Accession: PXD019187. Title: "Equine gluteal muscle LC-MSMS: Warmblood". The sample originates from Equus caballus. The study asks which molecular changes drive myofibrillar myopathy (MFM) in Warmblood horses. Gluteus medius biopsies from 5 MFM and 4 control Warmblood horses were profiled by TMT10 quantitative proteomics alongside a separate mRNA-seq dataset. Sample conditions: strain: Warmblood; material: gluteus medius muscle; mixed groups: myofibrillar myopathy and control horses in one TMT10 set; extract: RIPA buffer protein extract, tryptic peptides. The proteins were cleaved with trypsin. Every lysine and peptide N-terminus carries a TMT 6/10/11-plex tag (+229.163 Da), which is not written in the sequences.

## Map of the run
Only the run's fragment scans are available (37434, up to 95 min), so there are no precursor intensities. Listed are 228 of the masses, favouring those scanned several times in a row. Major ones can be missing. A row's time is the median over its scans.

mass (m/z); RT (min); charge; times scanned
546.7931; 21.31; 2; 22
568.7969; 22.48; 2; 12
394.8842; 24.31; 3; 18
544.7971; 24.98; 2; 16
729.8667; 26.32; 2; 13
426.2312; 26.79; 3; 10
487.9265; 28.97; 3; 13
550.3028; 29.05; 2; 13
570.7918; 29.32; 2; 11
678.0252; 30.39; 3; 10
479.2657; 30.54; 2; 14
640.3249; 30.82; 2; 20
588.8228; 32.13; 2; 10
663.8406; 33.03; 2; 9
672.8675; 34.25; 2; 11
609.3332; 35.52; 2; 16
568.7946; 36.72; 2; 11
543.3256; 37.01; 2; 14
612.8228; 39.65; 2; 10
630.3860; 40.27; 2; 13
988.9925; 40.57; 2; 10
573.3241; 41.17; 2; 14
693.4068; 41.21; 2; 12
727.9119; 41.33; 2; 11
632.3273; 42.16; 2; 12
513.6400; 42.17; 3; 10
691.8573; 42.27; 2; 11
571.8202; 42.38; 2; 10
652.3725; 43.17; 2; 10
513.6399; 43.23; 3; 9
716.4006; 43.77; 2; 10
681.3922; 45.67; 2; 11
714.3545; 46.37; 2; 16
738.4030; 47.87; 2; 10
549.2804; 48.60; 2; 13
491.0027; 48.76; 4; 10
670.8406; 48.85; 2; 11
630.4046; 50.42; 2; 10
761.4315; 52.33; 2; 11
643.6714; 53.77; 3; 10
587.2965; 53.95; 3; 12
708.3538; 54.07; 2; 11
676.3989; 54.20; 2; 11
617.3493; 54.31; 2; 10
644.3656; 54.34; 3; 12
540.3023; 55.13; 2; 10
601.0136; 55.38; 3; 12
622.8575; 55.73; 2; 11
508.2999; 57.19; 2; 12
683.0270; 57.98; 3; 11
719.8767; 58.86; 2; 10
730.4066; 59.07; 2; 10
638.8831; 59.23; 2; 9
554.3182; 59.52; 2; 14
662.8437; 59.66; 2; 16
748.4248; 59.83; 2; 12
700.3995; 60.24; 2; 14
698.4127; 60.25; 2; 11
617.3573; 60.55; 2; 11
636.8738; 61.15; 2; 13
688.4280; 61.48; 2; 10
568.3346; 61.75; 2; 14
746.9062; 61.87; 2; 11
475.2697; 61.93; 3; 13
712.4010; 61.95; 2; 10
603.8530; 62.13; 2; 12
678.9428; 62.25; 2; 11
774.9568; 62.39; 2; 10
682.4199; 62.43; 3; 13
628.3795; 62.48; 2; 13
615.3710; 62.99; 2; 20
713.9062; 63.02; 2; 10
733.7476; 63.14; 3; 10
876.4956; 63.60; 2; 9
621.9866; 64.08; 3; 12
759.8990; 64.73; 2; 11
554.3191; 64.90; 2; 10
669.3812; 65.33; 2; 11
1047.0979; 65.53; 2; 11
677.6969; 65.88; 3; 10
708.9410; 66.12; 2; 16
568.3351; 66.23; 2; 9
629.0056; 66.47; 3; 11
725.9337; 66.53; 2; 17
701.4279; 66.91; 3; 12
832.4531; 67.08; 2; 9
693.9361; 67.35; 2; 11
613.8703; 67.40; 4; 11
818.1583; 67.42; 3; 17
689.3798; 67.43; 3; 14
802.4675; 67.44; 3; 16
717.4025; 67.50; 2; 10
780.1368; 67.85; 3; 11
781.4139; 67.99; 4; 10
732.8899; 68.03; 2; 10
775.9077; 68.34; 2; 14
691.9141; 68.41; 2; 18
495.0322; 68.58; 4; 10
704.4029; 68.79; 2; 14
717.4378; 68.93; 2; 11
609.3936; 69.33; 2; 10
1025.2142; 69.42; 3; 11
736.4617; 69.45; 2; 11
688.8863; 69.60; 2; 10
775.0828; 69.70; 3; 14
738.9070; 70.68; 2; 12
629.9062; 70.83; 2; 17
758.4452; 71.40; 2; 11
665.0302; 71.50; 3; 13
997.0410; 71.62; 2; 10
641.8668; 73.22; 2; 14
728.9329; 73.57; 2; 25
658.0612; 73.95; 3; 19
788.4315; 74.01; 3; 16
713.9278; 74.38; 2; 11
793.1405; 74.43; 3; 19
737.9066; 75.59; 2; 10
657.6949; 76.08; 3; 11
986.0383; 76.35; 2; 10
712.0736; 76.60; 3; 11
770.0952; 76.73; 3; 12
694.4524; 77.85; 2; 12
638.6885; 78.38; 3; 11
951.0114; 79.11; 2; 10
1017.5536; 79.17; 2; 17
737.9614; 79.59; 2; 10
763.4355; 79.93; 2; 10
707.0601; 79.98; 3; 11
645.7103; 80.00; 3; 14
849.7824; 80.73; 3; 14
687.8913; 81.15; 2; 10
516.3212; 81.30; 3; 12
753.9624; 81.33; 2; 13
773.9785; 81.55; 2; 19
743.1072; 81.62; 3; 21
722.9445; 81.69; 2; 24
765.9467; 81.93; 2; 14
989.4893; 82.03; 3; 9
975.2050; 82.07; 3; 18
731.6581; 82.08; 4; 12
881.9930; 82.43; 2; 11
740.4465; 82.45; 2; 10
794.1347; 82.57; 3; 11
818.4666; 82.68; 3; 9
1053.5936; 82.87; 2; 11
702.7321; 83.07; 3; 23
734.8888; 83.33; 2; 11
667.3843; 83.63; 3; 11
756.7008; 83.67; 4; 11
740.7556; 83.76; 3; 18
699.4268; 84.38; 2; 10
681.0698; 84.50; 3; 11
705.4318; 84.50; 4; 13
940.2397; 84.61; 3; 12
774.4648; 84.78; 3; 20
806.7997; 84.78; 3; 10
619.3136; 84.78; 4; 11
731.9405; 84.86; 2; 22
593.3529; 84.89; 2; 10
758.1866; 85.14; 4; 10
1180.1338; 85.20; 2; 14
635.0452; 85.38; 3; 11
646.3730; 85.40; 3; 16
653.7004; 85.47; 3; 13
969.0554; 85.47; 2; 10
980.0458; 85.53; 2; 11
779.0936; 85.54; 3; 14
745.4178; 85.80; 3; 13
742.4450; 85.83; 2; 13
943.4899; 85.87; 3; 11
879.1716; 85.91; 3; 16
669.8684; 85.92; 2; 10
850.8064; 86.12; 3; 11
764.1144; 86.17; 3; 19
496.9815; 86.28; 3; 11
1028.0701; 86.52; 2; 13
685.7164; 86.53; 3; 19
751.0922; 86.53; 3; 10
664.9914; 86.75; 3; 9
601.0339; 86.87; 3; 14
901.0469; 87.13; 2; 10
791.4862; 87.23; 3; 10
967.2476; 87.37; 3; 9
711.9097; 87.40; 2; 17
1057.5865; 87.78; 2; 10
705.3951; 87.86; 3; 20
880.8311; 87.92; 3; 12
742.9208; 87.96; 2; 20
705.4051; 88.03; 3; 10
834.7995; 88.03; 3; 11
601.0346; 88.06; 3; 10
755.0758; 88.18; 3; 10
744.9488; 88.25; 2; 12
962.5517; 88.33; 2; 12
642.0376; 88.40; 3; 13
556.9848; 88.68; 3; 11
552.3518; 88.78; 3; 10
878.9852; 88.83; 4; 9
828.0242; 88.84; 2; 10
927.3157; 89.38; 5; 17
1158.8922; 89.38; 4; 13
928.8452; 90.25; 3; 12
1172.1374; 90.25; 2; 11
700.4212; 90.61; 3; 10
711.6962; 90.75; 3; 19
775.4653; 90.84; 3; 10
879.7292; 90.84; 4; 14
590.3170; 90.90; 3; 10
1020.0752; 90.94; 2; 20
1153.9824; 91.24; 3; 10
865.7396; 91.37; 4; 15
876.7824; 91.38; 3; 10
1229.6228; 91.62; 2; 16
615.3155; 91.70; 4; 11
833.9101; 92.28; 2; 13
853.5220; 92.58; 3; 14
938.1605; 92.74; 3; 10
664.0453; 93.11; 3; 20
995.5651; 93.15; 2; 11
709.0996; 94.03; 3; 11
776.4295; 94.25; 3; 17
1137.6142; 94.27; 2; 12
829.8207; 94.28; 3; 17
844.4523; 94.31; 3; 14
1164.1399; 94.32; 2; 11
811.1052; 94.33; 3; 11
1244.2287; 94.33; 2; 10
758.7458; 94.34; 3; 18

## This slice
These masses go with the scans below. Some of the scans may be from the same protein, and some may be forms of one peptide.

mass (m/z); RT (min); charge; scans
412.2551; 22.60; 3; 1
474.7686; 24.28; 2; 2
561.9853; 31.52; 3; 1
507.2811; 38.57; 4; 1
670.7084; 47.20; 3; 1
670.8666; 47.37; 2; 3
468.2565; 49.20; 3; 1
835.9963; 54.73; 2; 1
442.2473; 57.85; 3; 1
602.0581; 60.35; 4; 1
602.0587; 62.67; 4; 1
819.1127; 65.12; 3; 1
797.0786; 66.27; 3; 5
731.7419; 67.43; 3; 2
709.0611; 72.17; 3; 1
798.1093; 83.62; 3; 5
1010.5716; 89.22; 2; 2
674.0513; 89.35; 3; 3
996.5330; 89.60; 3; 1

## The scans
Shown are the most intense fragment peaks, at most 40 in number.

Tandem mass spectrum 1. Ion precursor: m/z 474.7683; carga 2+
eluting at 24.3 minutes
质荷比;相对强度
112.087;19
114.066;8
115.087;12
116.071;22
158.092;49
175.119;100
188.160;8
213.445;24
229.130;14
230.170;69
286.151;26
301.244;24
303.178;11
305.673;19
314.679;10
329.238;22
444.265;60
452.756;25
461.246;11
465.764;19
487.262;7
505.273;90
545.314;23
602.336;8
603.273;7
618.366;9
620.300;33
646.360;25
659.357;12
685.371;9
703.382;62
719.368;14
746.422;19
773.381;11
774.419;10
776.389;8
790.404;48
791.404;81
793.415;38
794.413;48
Annotated peaks: {"y1": 175.119, "y3": 303.178, "y5": 505.273, "y6": 620.300, "b1": 329.238, "b2": 444.265, "b3": 545.314, "b4": 646.360, "b5": 703.382, "b6": 774.419, "y1-NH3": 158.092, "y2-NH3": 229.130, "y3-NH3": 286.151, "y5-H2O": 487.262, "y6-NH3": 603.273, "b5-H2O": 685.371, "a1": 301.244, "a4": 618.366, "a6": 746.422, "prec-H2O^2+": 465.764, "immonium R-NH3": 112.087, "intact tag": 230.170}
Interpretation: VDTTGAR [high]
From: Adenylosuccinate synthetase isozyme 1 (ADSS1, A0A3Q2GSI4)

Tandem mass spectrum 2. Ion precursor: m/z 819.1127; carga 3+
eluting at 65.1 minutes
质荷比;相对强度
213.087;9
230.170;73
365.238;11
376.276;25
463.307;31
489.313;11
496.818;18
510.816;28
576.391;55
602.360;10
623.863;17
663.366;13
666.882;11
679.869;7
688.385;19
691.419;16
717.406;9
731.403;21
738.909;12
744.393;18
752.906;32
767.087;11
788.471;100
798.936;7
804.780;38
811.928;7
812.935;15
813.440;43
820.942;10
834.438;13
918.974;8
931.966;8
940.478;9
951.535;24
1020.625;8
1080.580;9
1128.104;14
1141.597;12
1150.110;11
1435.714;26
Annotated peaks: {"y1": 376.276, "y2": 463.307, "y3": 576.391, "y4": 691.419, "y5": 788.471, "b13^2+": 834.438, "b15^2+": 940.478, "y12-NH3^2+": 731.403, "b15-NH3^2+": 931.966, "prec-NH3^3+": 813.440, "intact tag": 230.170}
Interpretation: DQIIFMVGRGYASPDLSK [medium]

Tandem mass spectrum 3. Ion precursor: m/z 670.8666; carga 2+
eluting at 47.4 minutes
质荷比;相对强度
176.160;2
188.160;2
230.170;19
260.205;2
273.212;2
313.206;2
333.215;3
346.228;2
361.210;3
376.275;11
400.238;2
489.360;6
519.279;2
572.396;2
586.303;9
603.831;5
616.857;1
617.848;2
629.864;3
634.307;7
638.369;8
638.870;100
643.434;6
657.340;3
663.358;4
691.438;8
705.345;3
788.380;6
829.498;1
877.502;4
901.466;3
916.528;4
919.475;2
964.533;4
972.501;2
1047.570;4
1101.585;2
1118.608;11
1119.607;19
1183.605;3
Annotated peaks: {"y1": 376.275, "y2": 489.360, "b1": 361.210, "b3": 519.279, "b4": 634.307, "b5": 705.345, "y3-CH4SO": 572.396, "y4-CH4SO": 643.434, "y6-CH4SO": 829.498, "y7-CH4SO": 916.528, "b6-CH4SO": 788.380, "b7-CH4SO": 901.466, "a1": 333.215, "prec-CH4SO^2+": 638.870, "intact tag": 230.170}
Interpretation: MSADAM[Oxidation]LK [medium]; alternatively M[Oxidation]SADAMLK [very low]
Too few site-determining ions to place the modification firmly.
From: Troponin I, cardiac muscle (SYT8, A0A9L0RPV1)

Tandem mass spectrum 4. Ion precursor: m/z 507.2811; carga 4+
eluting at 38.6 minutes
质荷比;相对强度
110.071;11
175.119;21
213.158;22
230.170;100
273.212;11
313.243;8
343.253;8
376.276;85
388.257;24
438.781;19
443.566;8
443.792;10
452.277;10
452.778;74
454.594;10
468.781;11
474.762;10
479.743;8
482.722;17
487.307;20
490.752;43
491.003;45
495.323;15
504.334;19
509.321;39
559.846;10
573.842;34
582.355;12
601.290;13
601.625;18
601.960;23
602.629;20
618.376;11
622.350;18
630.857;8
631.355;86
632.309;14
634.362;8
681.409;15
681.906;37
Annotated peaks: {"y1": 376.276, "y2": 504.334, "y3": 618.376, "b3^2+": 388.257, "b4^2+": 452.778, "b5^2+": 509.321, "b6^2+": 573.842, "b7^2+": 631.355, "y2-NH3": 487.307, "b7-H2O^2+": 622.350, "intact tag": 230.170}
Interpretation: STKELEDM[Oxidation]NQK [high]
From: Troponin I, cardiac muscle (SYT8, A0A9L0RPV1)

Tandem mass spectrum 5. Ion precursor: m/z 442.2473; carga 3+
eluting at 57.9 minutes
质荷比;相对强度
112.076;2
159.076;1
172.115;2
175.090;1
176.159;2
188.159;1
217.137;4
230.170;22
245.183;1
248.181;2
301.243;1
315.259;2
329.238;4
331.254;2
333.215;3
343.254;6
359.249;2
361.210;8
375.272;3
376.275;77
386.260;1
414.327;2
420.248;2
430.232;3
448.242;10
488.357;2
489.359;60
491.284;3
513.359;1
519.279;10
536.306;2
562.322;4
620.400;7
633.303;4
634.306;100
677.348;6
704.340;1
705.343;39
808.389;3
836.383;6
Annotated peaks: {"y1": 376.275, "y2": 489.359, "y2^2+": 245.183, "y3": 620.400, "b1": 361.210, "b2": 448.242, "b3": 519.279, "b4": 634.306, "b5": 705.343, "b6": 836.383, "y1-NH3": 359.249, "b2-H2O": 430.232, "a1": 333.215, "a2": 420.248, "a3": 491.284, "a5": 677.348, "a6": 808.389, "internal SA": 159.076, "intact tag": 230.170}
Interpretation: MSADAMLK [high]
From: Troponin I, cardiac muscle (SYT8, A0A9L0RPV1)

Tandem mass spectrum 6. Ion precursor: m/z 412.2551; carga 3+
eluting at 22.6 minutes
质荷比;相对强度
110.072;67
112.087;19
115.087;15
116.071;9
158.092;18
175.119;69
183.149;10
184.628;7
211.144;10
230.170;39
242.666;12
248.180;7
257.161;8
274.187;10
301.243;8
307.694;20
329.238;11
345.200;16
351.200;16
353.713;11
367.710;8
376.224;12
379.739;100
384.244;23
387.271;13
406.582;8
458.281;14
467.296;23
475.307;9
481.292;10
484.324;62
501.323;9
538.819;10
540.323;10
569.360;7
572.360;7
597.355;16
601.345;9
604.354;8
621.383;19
Annotated peaks: {"y1": 175.119, "y2": 274.187, "y3": 387.271, "y4": 484.324, "y4^2+": 242.666, "y5": 621.383, "b1": 329.238, "b2": 458.281, "b3^2+": 307.694, "b4^2+": 376.224, "b6^2+": 481.292, "y1-NH3": 158.092, "y2-NH3": 257.161, "y4-NH3": 467.296, "y5-NH3": 604.354, "b3-NH3": 597.355, "b4-NH3^2+": 367.710, "a1": 301.243, "prec-NH3^3+": 406.582, "internal PL-CO": 183.149, "internal PL": 211.144, "immonium H": 110.072, "immonium R-NH3": 112.087, "intact tag": 230.170}
Interpretation: VERHPLVR [high]
From: Kelch like family member 40 (KLHL40, A0A9L0R737)

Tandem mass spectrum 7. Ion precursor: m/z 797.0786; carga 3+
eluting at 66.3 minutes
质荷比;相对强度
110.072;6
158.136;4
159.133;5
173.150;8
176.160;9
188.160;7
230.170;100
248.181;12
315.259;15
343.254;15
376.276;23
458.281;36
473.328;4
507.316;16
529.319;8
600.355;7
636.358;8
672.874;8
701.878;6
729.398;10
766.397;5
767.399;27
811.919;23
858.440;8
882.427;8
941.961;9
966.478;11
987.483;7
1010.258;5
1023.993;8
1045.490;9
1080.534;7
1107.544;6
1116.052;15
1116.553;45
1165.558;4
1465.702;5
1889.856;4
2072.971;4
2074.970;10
Annotated peaks: {"y1": 376.276, "y2": 507.316, "y3": 636.358, "y4": 767.399, "y5": 882.427, "y6": 1045.490, "y7^2+": 701.878, "y8^2+": 766.397, "y12^2+": 966.478, "y13^2+": 1023.993, "b1": 343.254, "b2": 458.281, "b3": 529.319, "b4": 600.355, "b5": 729.398, "b6": 858.440, "b7": 987.483, "b8^2+": 672.874, "b10^2+": 811.919, "b12^2+": 941.961, "a1": 315.259, "intact tag": 230.170}
Interpretation: IDAAEEEKYDMEMK [high]
From: Troponin I, cardiac muscle (SYT8, A0A9L0RPV1)

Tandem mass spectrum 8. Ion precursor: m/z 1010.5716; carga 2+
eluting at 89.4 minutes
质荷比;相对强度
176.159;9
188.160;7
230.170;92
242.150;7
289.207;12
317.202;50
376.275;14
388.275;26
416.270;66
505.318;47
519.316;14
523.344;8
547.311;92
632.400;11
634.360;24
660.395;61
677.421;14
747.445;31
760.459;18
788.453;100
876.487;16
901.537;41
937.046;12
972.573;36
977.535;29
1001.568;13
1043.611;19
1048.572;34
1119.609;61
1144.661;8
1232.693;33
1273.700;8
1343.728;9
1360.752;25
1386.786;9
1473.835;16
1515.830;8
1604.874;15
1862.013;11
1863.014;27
Annotated peaks: {"y2": 505.318, "y3": 634.360, "y4": 747.445, "y5": 876.487, "y6": 977.535, "y7": 1048.572, "y8": 1119.609, "y9": 1232.693, "y10": 1360.752, "y11": 1473.835, "y12": 1604.874, "b1": 317.202, "b2": 416.270, "b3": 547.311, "b4": 660.395, "b5": 788.453, "b6": 901.537, "b7": 972.573, "b8": 1043.611, "b9": 1144.661, "b10": 1273.700, "b11": 1386.786, "b12": 1515.830, "b13^2+": 937.046, "y10-NH3": 1343.728, "a1": 289.207, "a2": 388.275, "a3": 519.316, "a4": 632.400, "a5": 760.459, "prec-H2O^2+": 1001.568, "internal LQ": 242.150, "intact tag": 230.170}
Interpretation: SVMLQIAATELEKE [high]
From: Troponin I, cardiac muscle (SYT8, A0A9L0RPV1)

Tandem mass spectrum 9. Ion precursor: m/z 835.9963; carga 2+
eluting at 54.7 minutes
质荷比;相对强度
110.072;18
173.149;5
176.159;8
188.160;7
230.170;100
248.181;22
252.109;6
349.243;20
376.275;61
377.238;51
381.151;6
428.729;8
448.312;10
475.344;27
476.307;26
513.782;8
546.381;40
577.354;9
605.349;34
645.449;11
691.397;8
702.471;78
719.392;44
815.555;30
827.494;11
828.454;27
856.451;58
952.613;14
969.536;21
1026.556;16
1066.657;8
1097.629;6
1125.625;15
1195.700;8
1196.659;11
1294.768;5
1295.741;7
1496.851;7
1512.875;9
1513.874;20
Annotated peaks: {"y1": 376.275, "y2": 475.344, "y3": 546.381, "y4": 645.449, "y5": 702.471, "y6": 815.555, "y7": 952.613, "y8": 1066.657, "y9": 1195.700, "y10": 1294.768, "b1": 377.238, "b2": 476.307, "b3": 605.349, "b4": 719.392, "b5": 856.451, "b5^2+": 428.729, "b6": 969.536, "b7": 1026.556, "b7^2+": 513.782, "b8": 1125.625, "b9": 1196.659, "b10": 1295.741, "a1": 349.243, "a2": 448.312, "a3": 577.354, "a4": 691.397, "a5": 828.454, "a8": 1097.629, "prec-NH3^2+": 827.494, "internal NH": 252.109, "internal ENH": 381.151, "immonium H": 110.072, "intact tag": 230.170}
Interpretation: FVENHIGVAVK [high]
From: Adenylosuccinate synthetase isozyme 1 (ADSS1, A0A3Q2GSI4)

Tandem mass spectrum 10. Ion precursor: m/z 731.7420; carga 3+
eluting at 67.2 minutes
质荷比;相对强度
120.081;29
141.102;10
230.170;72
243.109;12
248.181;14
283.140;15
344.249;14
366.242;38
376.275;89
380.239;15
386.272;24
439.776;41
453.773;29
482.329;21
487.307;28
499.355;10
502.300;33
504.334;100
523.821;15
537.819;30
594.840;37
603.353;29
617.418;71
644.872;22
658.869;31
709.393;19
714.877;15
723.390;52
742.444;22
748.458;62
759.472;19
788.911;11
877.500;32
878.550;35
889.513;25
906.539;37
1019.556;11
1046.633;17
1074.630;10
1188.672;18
Annotated peaks: {"y1": 376.275, "y2": 504.334, "y3": 617.418, "y4": 748.458, "y5": 877.500, "b1": 386.272, "b2": 499.355, "b4": 759.472, "b4^2+": 380.239, "b5": 906.539, "b5^2+": 453.773, "b6^2+": 502.300, "b7": 1074.630, "b7^2+": 537.819, "b8": 1188.672, "b8^2+": 594.840, "b9^2+": 658.869, "b10^2+": 723.390, "b11^2+": 788.911, "y2-NH3": 487.307, "b2-NH3": 482.329, "b4-NH3": 742.444, "b5-NH3": 889.513, "b10-NH3^2+": 714.877, "a5": 878.550, "a7": 1046.633, "internal NQ": 243.109, "internal PAN": 283.140, "immonium F": 120.081, "intact tag": 230.170}
Interpretation: RIPYFPANQEMLQK [high]
From: Adenylosuccinate synthetase isozyme 1 (ADSS1, A0A3Q2GSI4)

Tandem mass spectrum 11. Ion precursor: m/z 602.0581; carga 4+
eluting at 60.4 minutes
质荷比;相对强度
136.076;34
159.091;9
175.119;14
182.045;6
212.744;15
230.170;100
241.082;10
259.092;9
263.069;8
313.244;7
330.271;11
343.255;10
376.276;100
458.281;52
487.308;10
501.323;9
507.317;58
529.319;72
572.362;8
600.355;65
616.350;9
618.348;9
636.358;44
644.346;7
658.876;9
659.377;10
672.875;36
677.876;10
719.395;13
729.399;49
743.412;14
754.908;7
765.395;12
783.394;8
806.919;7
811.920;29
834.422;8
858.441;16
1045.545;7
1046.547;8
Compared with scan 7, the neutral mass is about 15.99 Da heavier. Recurring here: that scan's b4, b5, b6, b8^2+, b10^2+, y1, y2 and y3. Moved by the same mass: scan 7's y4 to 783.394.
Annotated peaks: {"y1": 376.276, "y2": 507.317, "y3": 636.358, "y4": 783.394, "b1": 343.255, "b2": 458.281, "b3": 529.319, "b4": 600.355, "b5": 729.399, "b6": 858.441, "b8^2+": 672.875, "b10^2+": 811.920, "y3-H2O": 618.348, "y4-CH4SO": 719.395, "y4-H2O": 765.395, "y5-CH4SO": 834.422, "a3": 501.323, "a4": 572.362, "internal EE-H2O": 241.082, "internal EE": 259.092, "internal DM[Oxidation]": 263.069, "internal EK": 487.308, "internal EEK": 616.350, "immonium Y": 136.076, "intact tag": 230.170}
Interpretation: IDAAEEEKYDM[Oxidation]EMK [high]
From: Troponin I, cardiac muscle (SYT8, A0A9L0RPV1)

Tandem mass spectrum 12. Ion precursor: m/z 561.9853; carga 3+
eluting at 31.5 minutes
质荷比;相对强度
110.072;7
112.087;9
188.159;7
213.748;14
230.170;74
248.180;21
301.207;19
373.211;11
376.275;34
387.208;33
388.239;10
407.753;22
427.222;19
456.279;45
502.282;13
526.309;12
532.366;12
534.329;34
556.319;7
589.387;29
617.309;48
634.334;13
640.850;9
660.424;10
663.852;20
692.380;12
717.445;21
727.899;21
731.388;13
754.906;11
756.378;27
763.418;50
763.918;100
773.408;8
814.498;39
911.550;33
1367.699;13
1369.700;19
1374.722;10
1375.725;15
Annotated peaks: {"y1": 376.275, "y3": 532.366, "y4": 589.387, "y5": 660.424, "y6": 717.445, "y7": 814.498, "y7^2+": 407.753, "y8": 911.550, "y8^2+": 456.279, "y9^2+": 534.329, "y12^2+": 692.380, "b1": 301.207, "b2": 388.239, "b3": 502.282, "b4": 617.309, "b5": 773.408, "b5^2+": 387.208, "b5-NH3": 756.378, "b6-NH3^2+": 427.222, "prec-NH3^3+": 556.319, "immonium R-NH3": 112.087, "intact tag": 230.170}
Interpretation: ASNDRPPGAGGVK [high]
From: Adenylosuccinate synthetase isozyme 1 (ADSS1, A0A3Q2GSI4)

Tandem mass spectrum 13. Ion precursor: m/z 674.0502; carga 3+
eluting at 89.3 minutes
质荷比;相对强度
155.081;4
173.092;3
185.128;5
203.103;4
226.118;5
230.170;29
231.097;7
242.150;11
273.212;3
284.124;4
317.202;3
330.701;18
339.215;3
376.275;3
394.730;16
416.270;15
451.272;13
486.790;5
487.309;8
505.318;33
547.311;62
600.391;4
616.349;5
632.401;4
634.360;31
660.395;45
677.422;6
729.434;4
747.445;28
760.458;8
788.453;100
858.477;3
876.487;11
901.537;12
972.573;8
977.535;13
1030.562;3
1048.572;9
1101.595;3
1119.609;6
Same neutral mass as scan 8, in a different charge state and at about the same time. Recurring here: scan 8's b7, y2, y3, y4, y5, y6, y7 and y8.
Annotated peaks: {"y2": 505.318, "y3": 634.360, "y4": 747.445, "y5": 876.487, "y6": 977.535, "y7": 1048.572, "y8": 1119.609, "b1": 317.202, "b2": 416.270, "b3": 547.311, "b4": 660.395, "b5": 788.453, "b6": 901.537, "b7": 972.573, "y2-H2O": 487.309, "y3-H2O": 616.349, "y4-H2O": 729.434, "y5-H2O": 858.477, "y7-H2O": 1030.562, "y8-H2O": 1101.595, "a4": 632.401, "a5": 760.458, "internal AT-H2O": 155.081, "internal AT": 173.092, "internal IA": 185.128, "internal TE-CO": 203.103, "internal TE": 231.097, "internal LQ": 242.150, "internal LEK": 600.391, "intact tag": 230.170}
Interpretation: SVMLQIAATELEKE [high]
From: Troponin I, cardiac muscle (SYT8, A0A9L0RPV1)

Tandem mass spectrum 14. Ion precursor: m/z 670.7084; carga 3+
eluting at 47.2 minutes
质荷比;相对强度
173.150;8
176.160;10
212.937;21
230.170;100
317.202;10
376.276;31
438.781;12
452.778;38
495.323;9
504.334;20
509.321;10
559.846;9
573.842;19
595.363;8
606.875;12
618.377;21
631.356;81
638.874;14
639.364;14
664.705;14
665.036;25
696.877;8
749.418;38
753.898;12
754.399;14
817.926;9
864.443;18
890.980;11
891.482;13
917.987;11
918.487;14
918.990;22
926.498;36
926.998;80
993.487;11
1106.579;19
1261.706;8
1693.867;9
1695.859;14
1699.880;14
Relative to scan 4, the neutral mass is about 15.99 Da lighter. Shared peaks include that scan's b4^2+, b5^2+, b6^2+, b7^2+, y1, y2 and y3.
Annotated peaks: {"y1": 376.276, "y2": 504.334, "y3": 618.377, "y4": 749.418, "y5": 864.443, "y6": 993.487, "y7": 1106.579, "b1": 317.202, "b4^2+": 452.778, "b5^2+": 509.321, "b6^2+": 573.842, "b7": 1261.706, "b7^2+": 631.356, "b8^2+": 696.877, "b9^2+": 753.898, "b10^2+": 817.926, "prec-H2O^3+": 664.705, "prec-NH3^3+": 665.036, "intact tag": 230.170, "b9^2+ iso1": 754.399}
Interpretation: STKELEDMNQK [high]
From: Troponin I, cardiac muscle (SYT8, A0A9L0RPV1)

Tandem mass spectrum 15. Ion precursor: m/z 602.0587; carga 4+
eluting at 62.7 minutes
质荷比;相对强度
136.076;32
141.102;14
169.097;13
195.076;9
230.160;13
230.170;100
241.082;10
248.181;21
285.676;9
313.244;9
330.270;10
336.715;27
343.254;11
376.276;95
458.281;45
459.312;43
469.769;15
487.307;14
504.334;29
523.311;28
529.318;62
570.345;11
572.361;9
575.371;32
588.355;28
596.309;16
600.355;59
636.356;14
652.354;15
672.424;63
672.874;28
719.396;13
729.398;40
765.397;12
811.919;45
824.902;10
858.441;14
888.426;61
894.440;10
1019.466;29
The same precursor as scan 11, but 2 min later. A modification may sit on another residue here, which would move the fragments between the two sites. Shared peaks include that scan's b2, b3, b4, b5, b6, b8^2+, b10^2+ and y1.
Annotated peaks: {"y1": 376.276, "y2": 523.311, "y3": 652.354, "b1": 343.254, "b2": 458.281, "b3": 529.318, "b4": 600.355, "b5": 729.398, "b6": 858.441, "b8^2+": 672.874, "b10^2+": 811.919, "y2-CH4SO": 459.312, "y3-CH4SO": 588.355, "y4-CH4SO": 719.396, "y10-H2O^2+": 894.440, "a4": 572.361, "internal EK": 487.307, "internal KYD": 636.356, "internal EKYD": 765.397, "immonium Y": 136.076, "intact tag": 230.170}
Interpretation: IDAAEEEKYDMEM[Oxidation]K [fairly high]
From: Troponin I, cardiac muscle (SYT8, A0A9L0RPV1)

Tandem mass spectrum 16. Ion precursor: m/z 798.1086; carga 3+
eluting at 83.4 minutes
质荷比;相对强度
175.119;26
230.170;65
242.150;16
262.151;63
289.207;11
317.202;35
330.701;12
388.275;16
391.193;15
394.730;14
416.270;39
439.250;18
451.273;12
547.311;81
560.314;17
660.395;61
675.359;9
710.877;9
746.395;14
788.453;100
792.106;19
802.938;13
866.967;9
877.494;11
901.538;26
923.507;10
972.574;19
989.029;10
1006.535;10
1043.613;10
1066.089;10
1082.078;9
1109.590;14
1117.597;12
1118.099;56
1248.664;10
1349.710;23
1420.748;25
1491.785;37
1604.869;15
Against scan 13, this peptide measures about 372.18 Da heavier. Shared peaks include scan 13's b1, b2, b3, b4, b5, b6 and b7. Moved by the same mass: scan 13's y2 to 877.494 (y5 here), y3 to 1006.535 (y6 here), y5 to 1248.664 (y8 here), y6 to 1349.710 (y9 here), y7 to 1420.748 (y10 here).
Annotated peaks: {"y1": 175.119, "y2": 262.151, "y3": 391.193, "y5": 877.494, "y5^2+": 439.250, "y6": 1006.535, "y7^2+": 560.314, "y8": 1248.664, "y9": 1349.710, "y9^2+": 675.359, "y10": 1420.748, "y10^2+": 710.877, "y11": 1491.785, "y11^2+": 746.395, "y12": 1604.869, "y12^2+": 802.938, "y13^2+": 866.967, "y14^2+": 923.507, "y15^2+": 989.029, "b1": 317.202, "b2": 416.270, "b3": 547.311, "b4": 660.395, "b5": 788.453, "b6": 901.538, "b7": 972.574, "b8": 1043.613, "b15^2+": 1066.089, "a1": 289.207, "a2": 388.275, "prec-H2O^3+": 792.106, "internal LQ": 242.150, "intact tag": 230.170}
Interpretation: SVMLQIAATELEKEESR [high]
From: Troponin I, cardiac muscle (SYT8, A0A9L0RPV1)

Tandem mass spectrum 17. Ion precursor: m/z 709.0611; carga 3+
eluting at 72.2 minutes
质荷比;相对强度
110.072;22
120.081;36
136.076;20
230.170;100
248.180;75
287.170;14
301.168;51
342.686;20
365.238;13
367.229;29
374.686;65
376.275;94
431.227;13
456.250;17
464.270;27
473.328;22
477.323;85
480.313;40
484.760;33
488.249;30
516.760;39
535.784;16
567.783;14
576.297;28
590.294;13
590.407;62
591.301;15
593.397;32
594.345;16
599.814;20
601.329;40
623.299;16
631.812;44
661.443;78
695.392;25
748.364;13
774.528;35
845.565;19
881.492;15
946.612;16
Annotated peaks: {"y1": 376.275, "y2": 477.323, "y3": 590.407, "y4": 661.443, "y5": 774.528, "y6": 845.565, "y7": 946.612, "b2": 464.270, "b3": 601.329, "b3^2+": 301.168, "b4": 748.364, "b4^2+": 374.686, "b5^2+": 431.227, "b6^2+": 488.249, "b7^2+": 516.760, "b8^2+": 590.294, "b9-H2O^2+": 631.812, "a1": 365.238, "immonium H": 110.072, "immonium F": 120.081, "immonium Y": 136.076, "intact tag": 230.170}
Interpretation: YAHM[Oxidation]LNGFTALALTK [medium]; alternatively YAHM[Oxidation]INGFTALALTK [very low]
Mass alone cannot separate the I and L versions.
From: Adenylosuccinate synthetase isozyme 1 (ADSS1, A0A3Q2GSI4)

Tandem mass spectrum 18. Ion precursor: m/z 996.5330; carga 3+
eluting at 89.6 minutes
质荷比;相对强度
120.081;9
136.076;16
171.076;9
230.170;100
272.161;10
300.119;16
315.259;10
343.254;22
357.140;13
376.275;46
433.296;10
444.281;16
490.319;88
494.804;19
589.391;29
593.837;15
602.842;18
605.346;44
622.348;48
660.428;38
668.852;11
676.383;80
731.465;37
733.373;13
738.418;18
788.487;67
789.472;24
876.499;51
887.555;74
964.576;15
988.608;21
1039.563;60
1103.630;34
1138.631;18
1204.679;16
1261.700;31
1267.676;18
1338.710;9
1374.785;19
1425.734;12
Annotated peaks: {"y1": 376.275, "y3": 605.346, "y4": 676.383, "y5": 789.472, "y6": 876.499, "y7": 1039.563, "y8": 1138.631, "y9": 1267.676, "y10": 1338.710, "y11": 1425.734, "b1": 343.254, "b2": 490.319, "b3": 589.391, "b4": 660.428, "b5": 731.465, "b6": 788.487, "b7": 887.555, "b8": 988.608, "b9": 1103.630, "b10": 1204.679, "b11": 1261.700, "b12": 1374.785, "a1": 315.259, "internal TGL": 272.161, "immonium F": 120.081, "immonium Y": 136.076, "intact tag": 230.170}
Interpretation: IFVAAGVTDTGLTSSAEVYSIADNK [high]
From: Kelch like family member 40 (KLHL40, A0A9L0R737)

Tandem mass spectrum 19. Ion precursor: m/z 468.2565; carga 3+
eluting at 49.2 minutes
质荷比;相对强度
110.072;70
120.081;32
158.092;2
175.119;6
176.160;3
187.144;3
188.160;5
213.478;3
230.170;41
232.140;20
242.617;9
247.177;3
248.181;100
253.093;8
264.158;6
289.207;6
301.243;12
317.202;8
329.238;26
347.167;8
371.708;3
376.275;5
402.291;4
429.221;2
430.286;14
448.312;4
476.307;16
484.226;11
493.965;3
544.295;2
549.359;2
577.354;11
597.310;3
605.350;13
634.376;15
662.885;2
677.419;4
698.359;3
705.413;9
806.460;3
Annotated peaks: {"y1": 175.119, "y2": 232.140, "y3": 347.167, "y4": 484.226, "y4^2+": 242.617, "y5": 597.310, "y6": 698.359, "b1": 317.202, "b2": 430.286, "b3": 577.354, "b4": 634.376, "b5": 705.413, "b6": 806.460, "y1-NH3": 158.092, "a1": 289.207, "a2": 402.291, "a3": 549.359, "a5": 677.419, "internal HD": 253.093, "immonium H": 110.072, "immonium F": 120.081, "intact tag": 230.170}
Interpretation: SLFGATIHDGR [high]
From: Kelch like family member 40 (KLHL40, A0A9L0R737)

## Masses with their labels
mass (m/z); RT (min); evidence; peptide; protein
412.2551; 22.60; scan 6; VERHPLVR; KLHL40
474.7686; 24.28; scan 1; VDTTGAR; ADSS1
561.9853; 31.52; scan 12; ASNDRPPGAGGVK; ADSS1
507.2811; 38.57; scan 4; STKELEDM[Oxidation]NQK; SYT8
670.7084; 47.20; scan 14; STKELEDMNQK; SYT8
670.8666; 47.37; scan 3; MSADAM[Oxidation]LK (site uncertain); SYT8
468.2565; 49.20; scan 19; SLFGATIHDGR; KLHL40
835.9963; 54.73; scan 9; FVENHIGVAVK; ADSS1
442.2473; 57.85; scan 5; MSADAMLK; SYT8
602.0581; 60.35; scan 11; IDAAEEEKYDM[Oxidation]EMK; SYT8
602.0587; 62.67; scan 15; IDAAEEEKYDMEM[Oxidation]K; SYT8
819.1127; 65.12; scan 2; DQIIFMVGRGYASPDLSK (uncertain); -
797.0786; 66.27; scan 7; IDAAEEEKYDMEMK; SYT8
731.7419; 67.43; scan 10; RIPYFPANQEMLQK; ADSS1
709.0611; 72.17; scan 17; YAHM[Oxidation]LNGFTALALTK (I or L uncertain); ADSS1
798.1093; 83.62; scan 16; SVMLQIAATELEKEESR; SYT8
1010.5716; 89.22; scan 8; SVMLQIAATELEKE; SYT8
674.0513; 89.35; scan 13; SVMLQIAATELEKE; SYT8
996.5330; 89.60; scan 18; IFVAAGVTDTGLTSSAEVYSIADNK; KLHL40

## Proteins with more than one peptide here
- Scans 1, 9, 10, 12 and 17: 5 peptides of Adenylosuccinate synthetase isozyme 1 (ADSS1, A0A3Q2GSI4). These scans cover residues 28-40, 371-385, 407-420, 433-439 and 454-464 of its 479 residues.
- Scans 3, 4, 5, 7, 8, 11, 13, 14, 15 and 16: 5 peptides of Troponin I, cardiac muscle (SYT8, A0A9L0RPV1). These scans cover residues 315-331, 367-380, 384-394 and 412-419 of its 477 residues.
- Scans 6, 18 and 19: 3 peptides of Kelch like family member 40 (KLHL40, A0A9L0R737). These scans cover residues 272-279 and 536-571 of its 656 residues.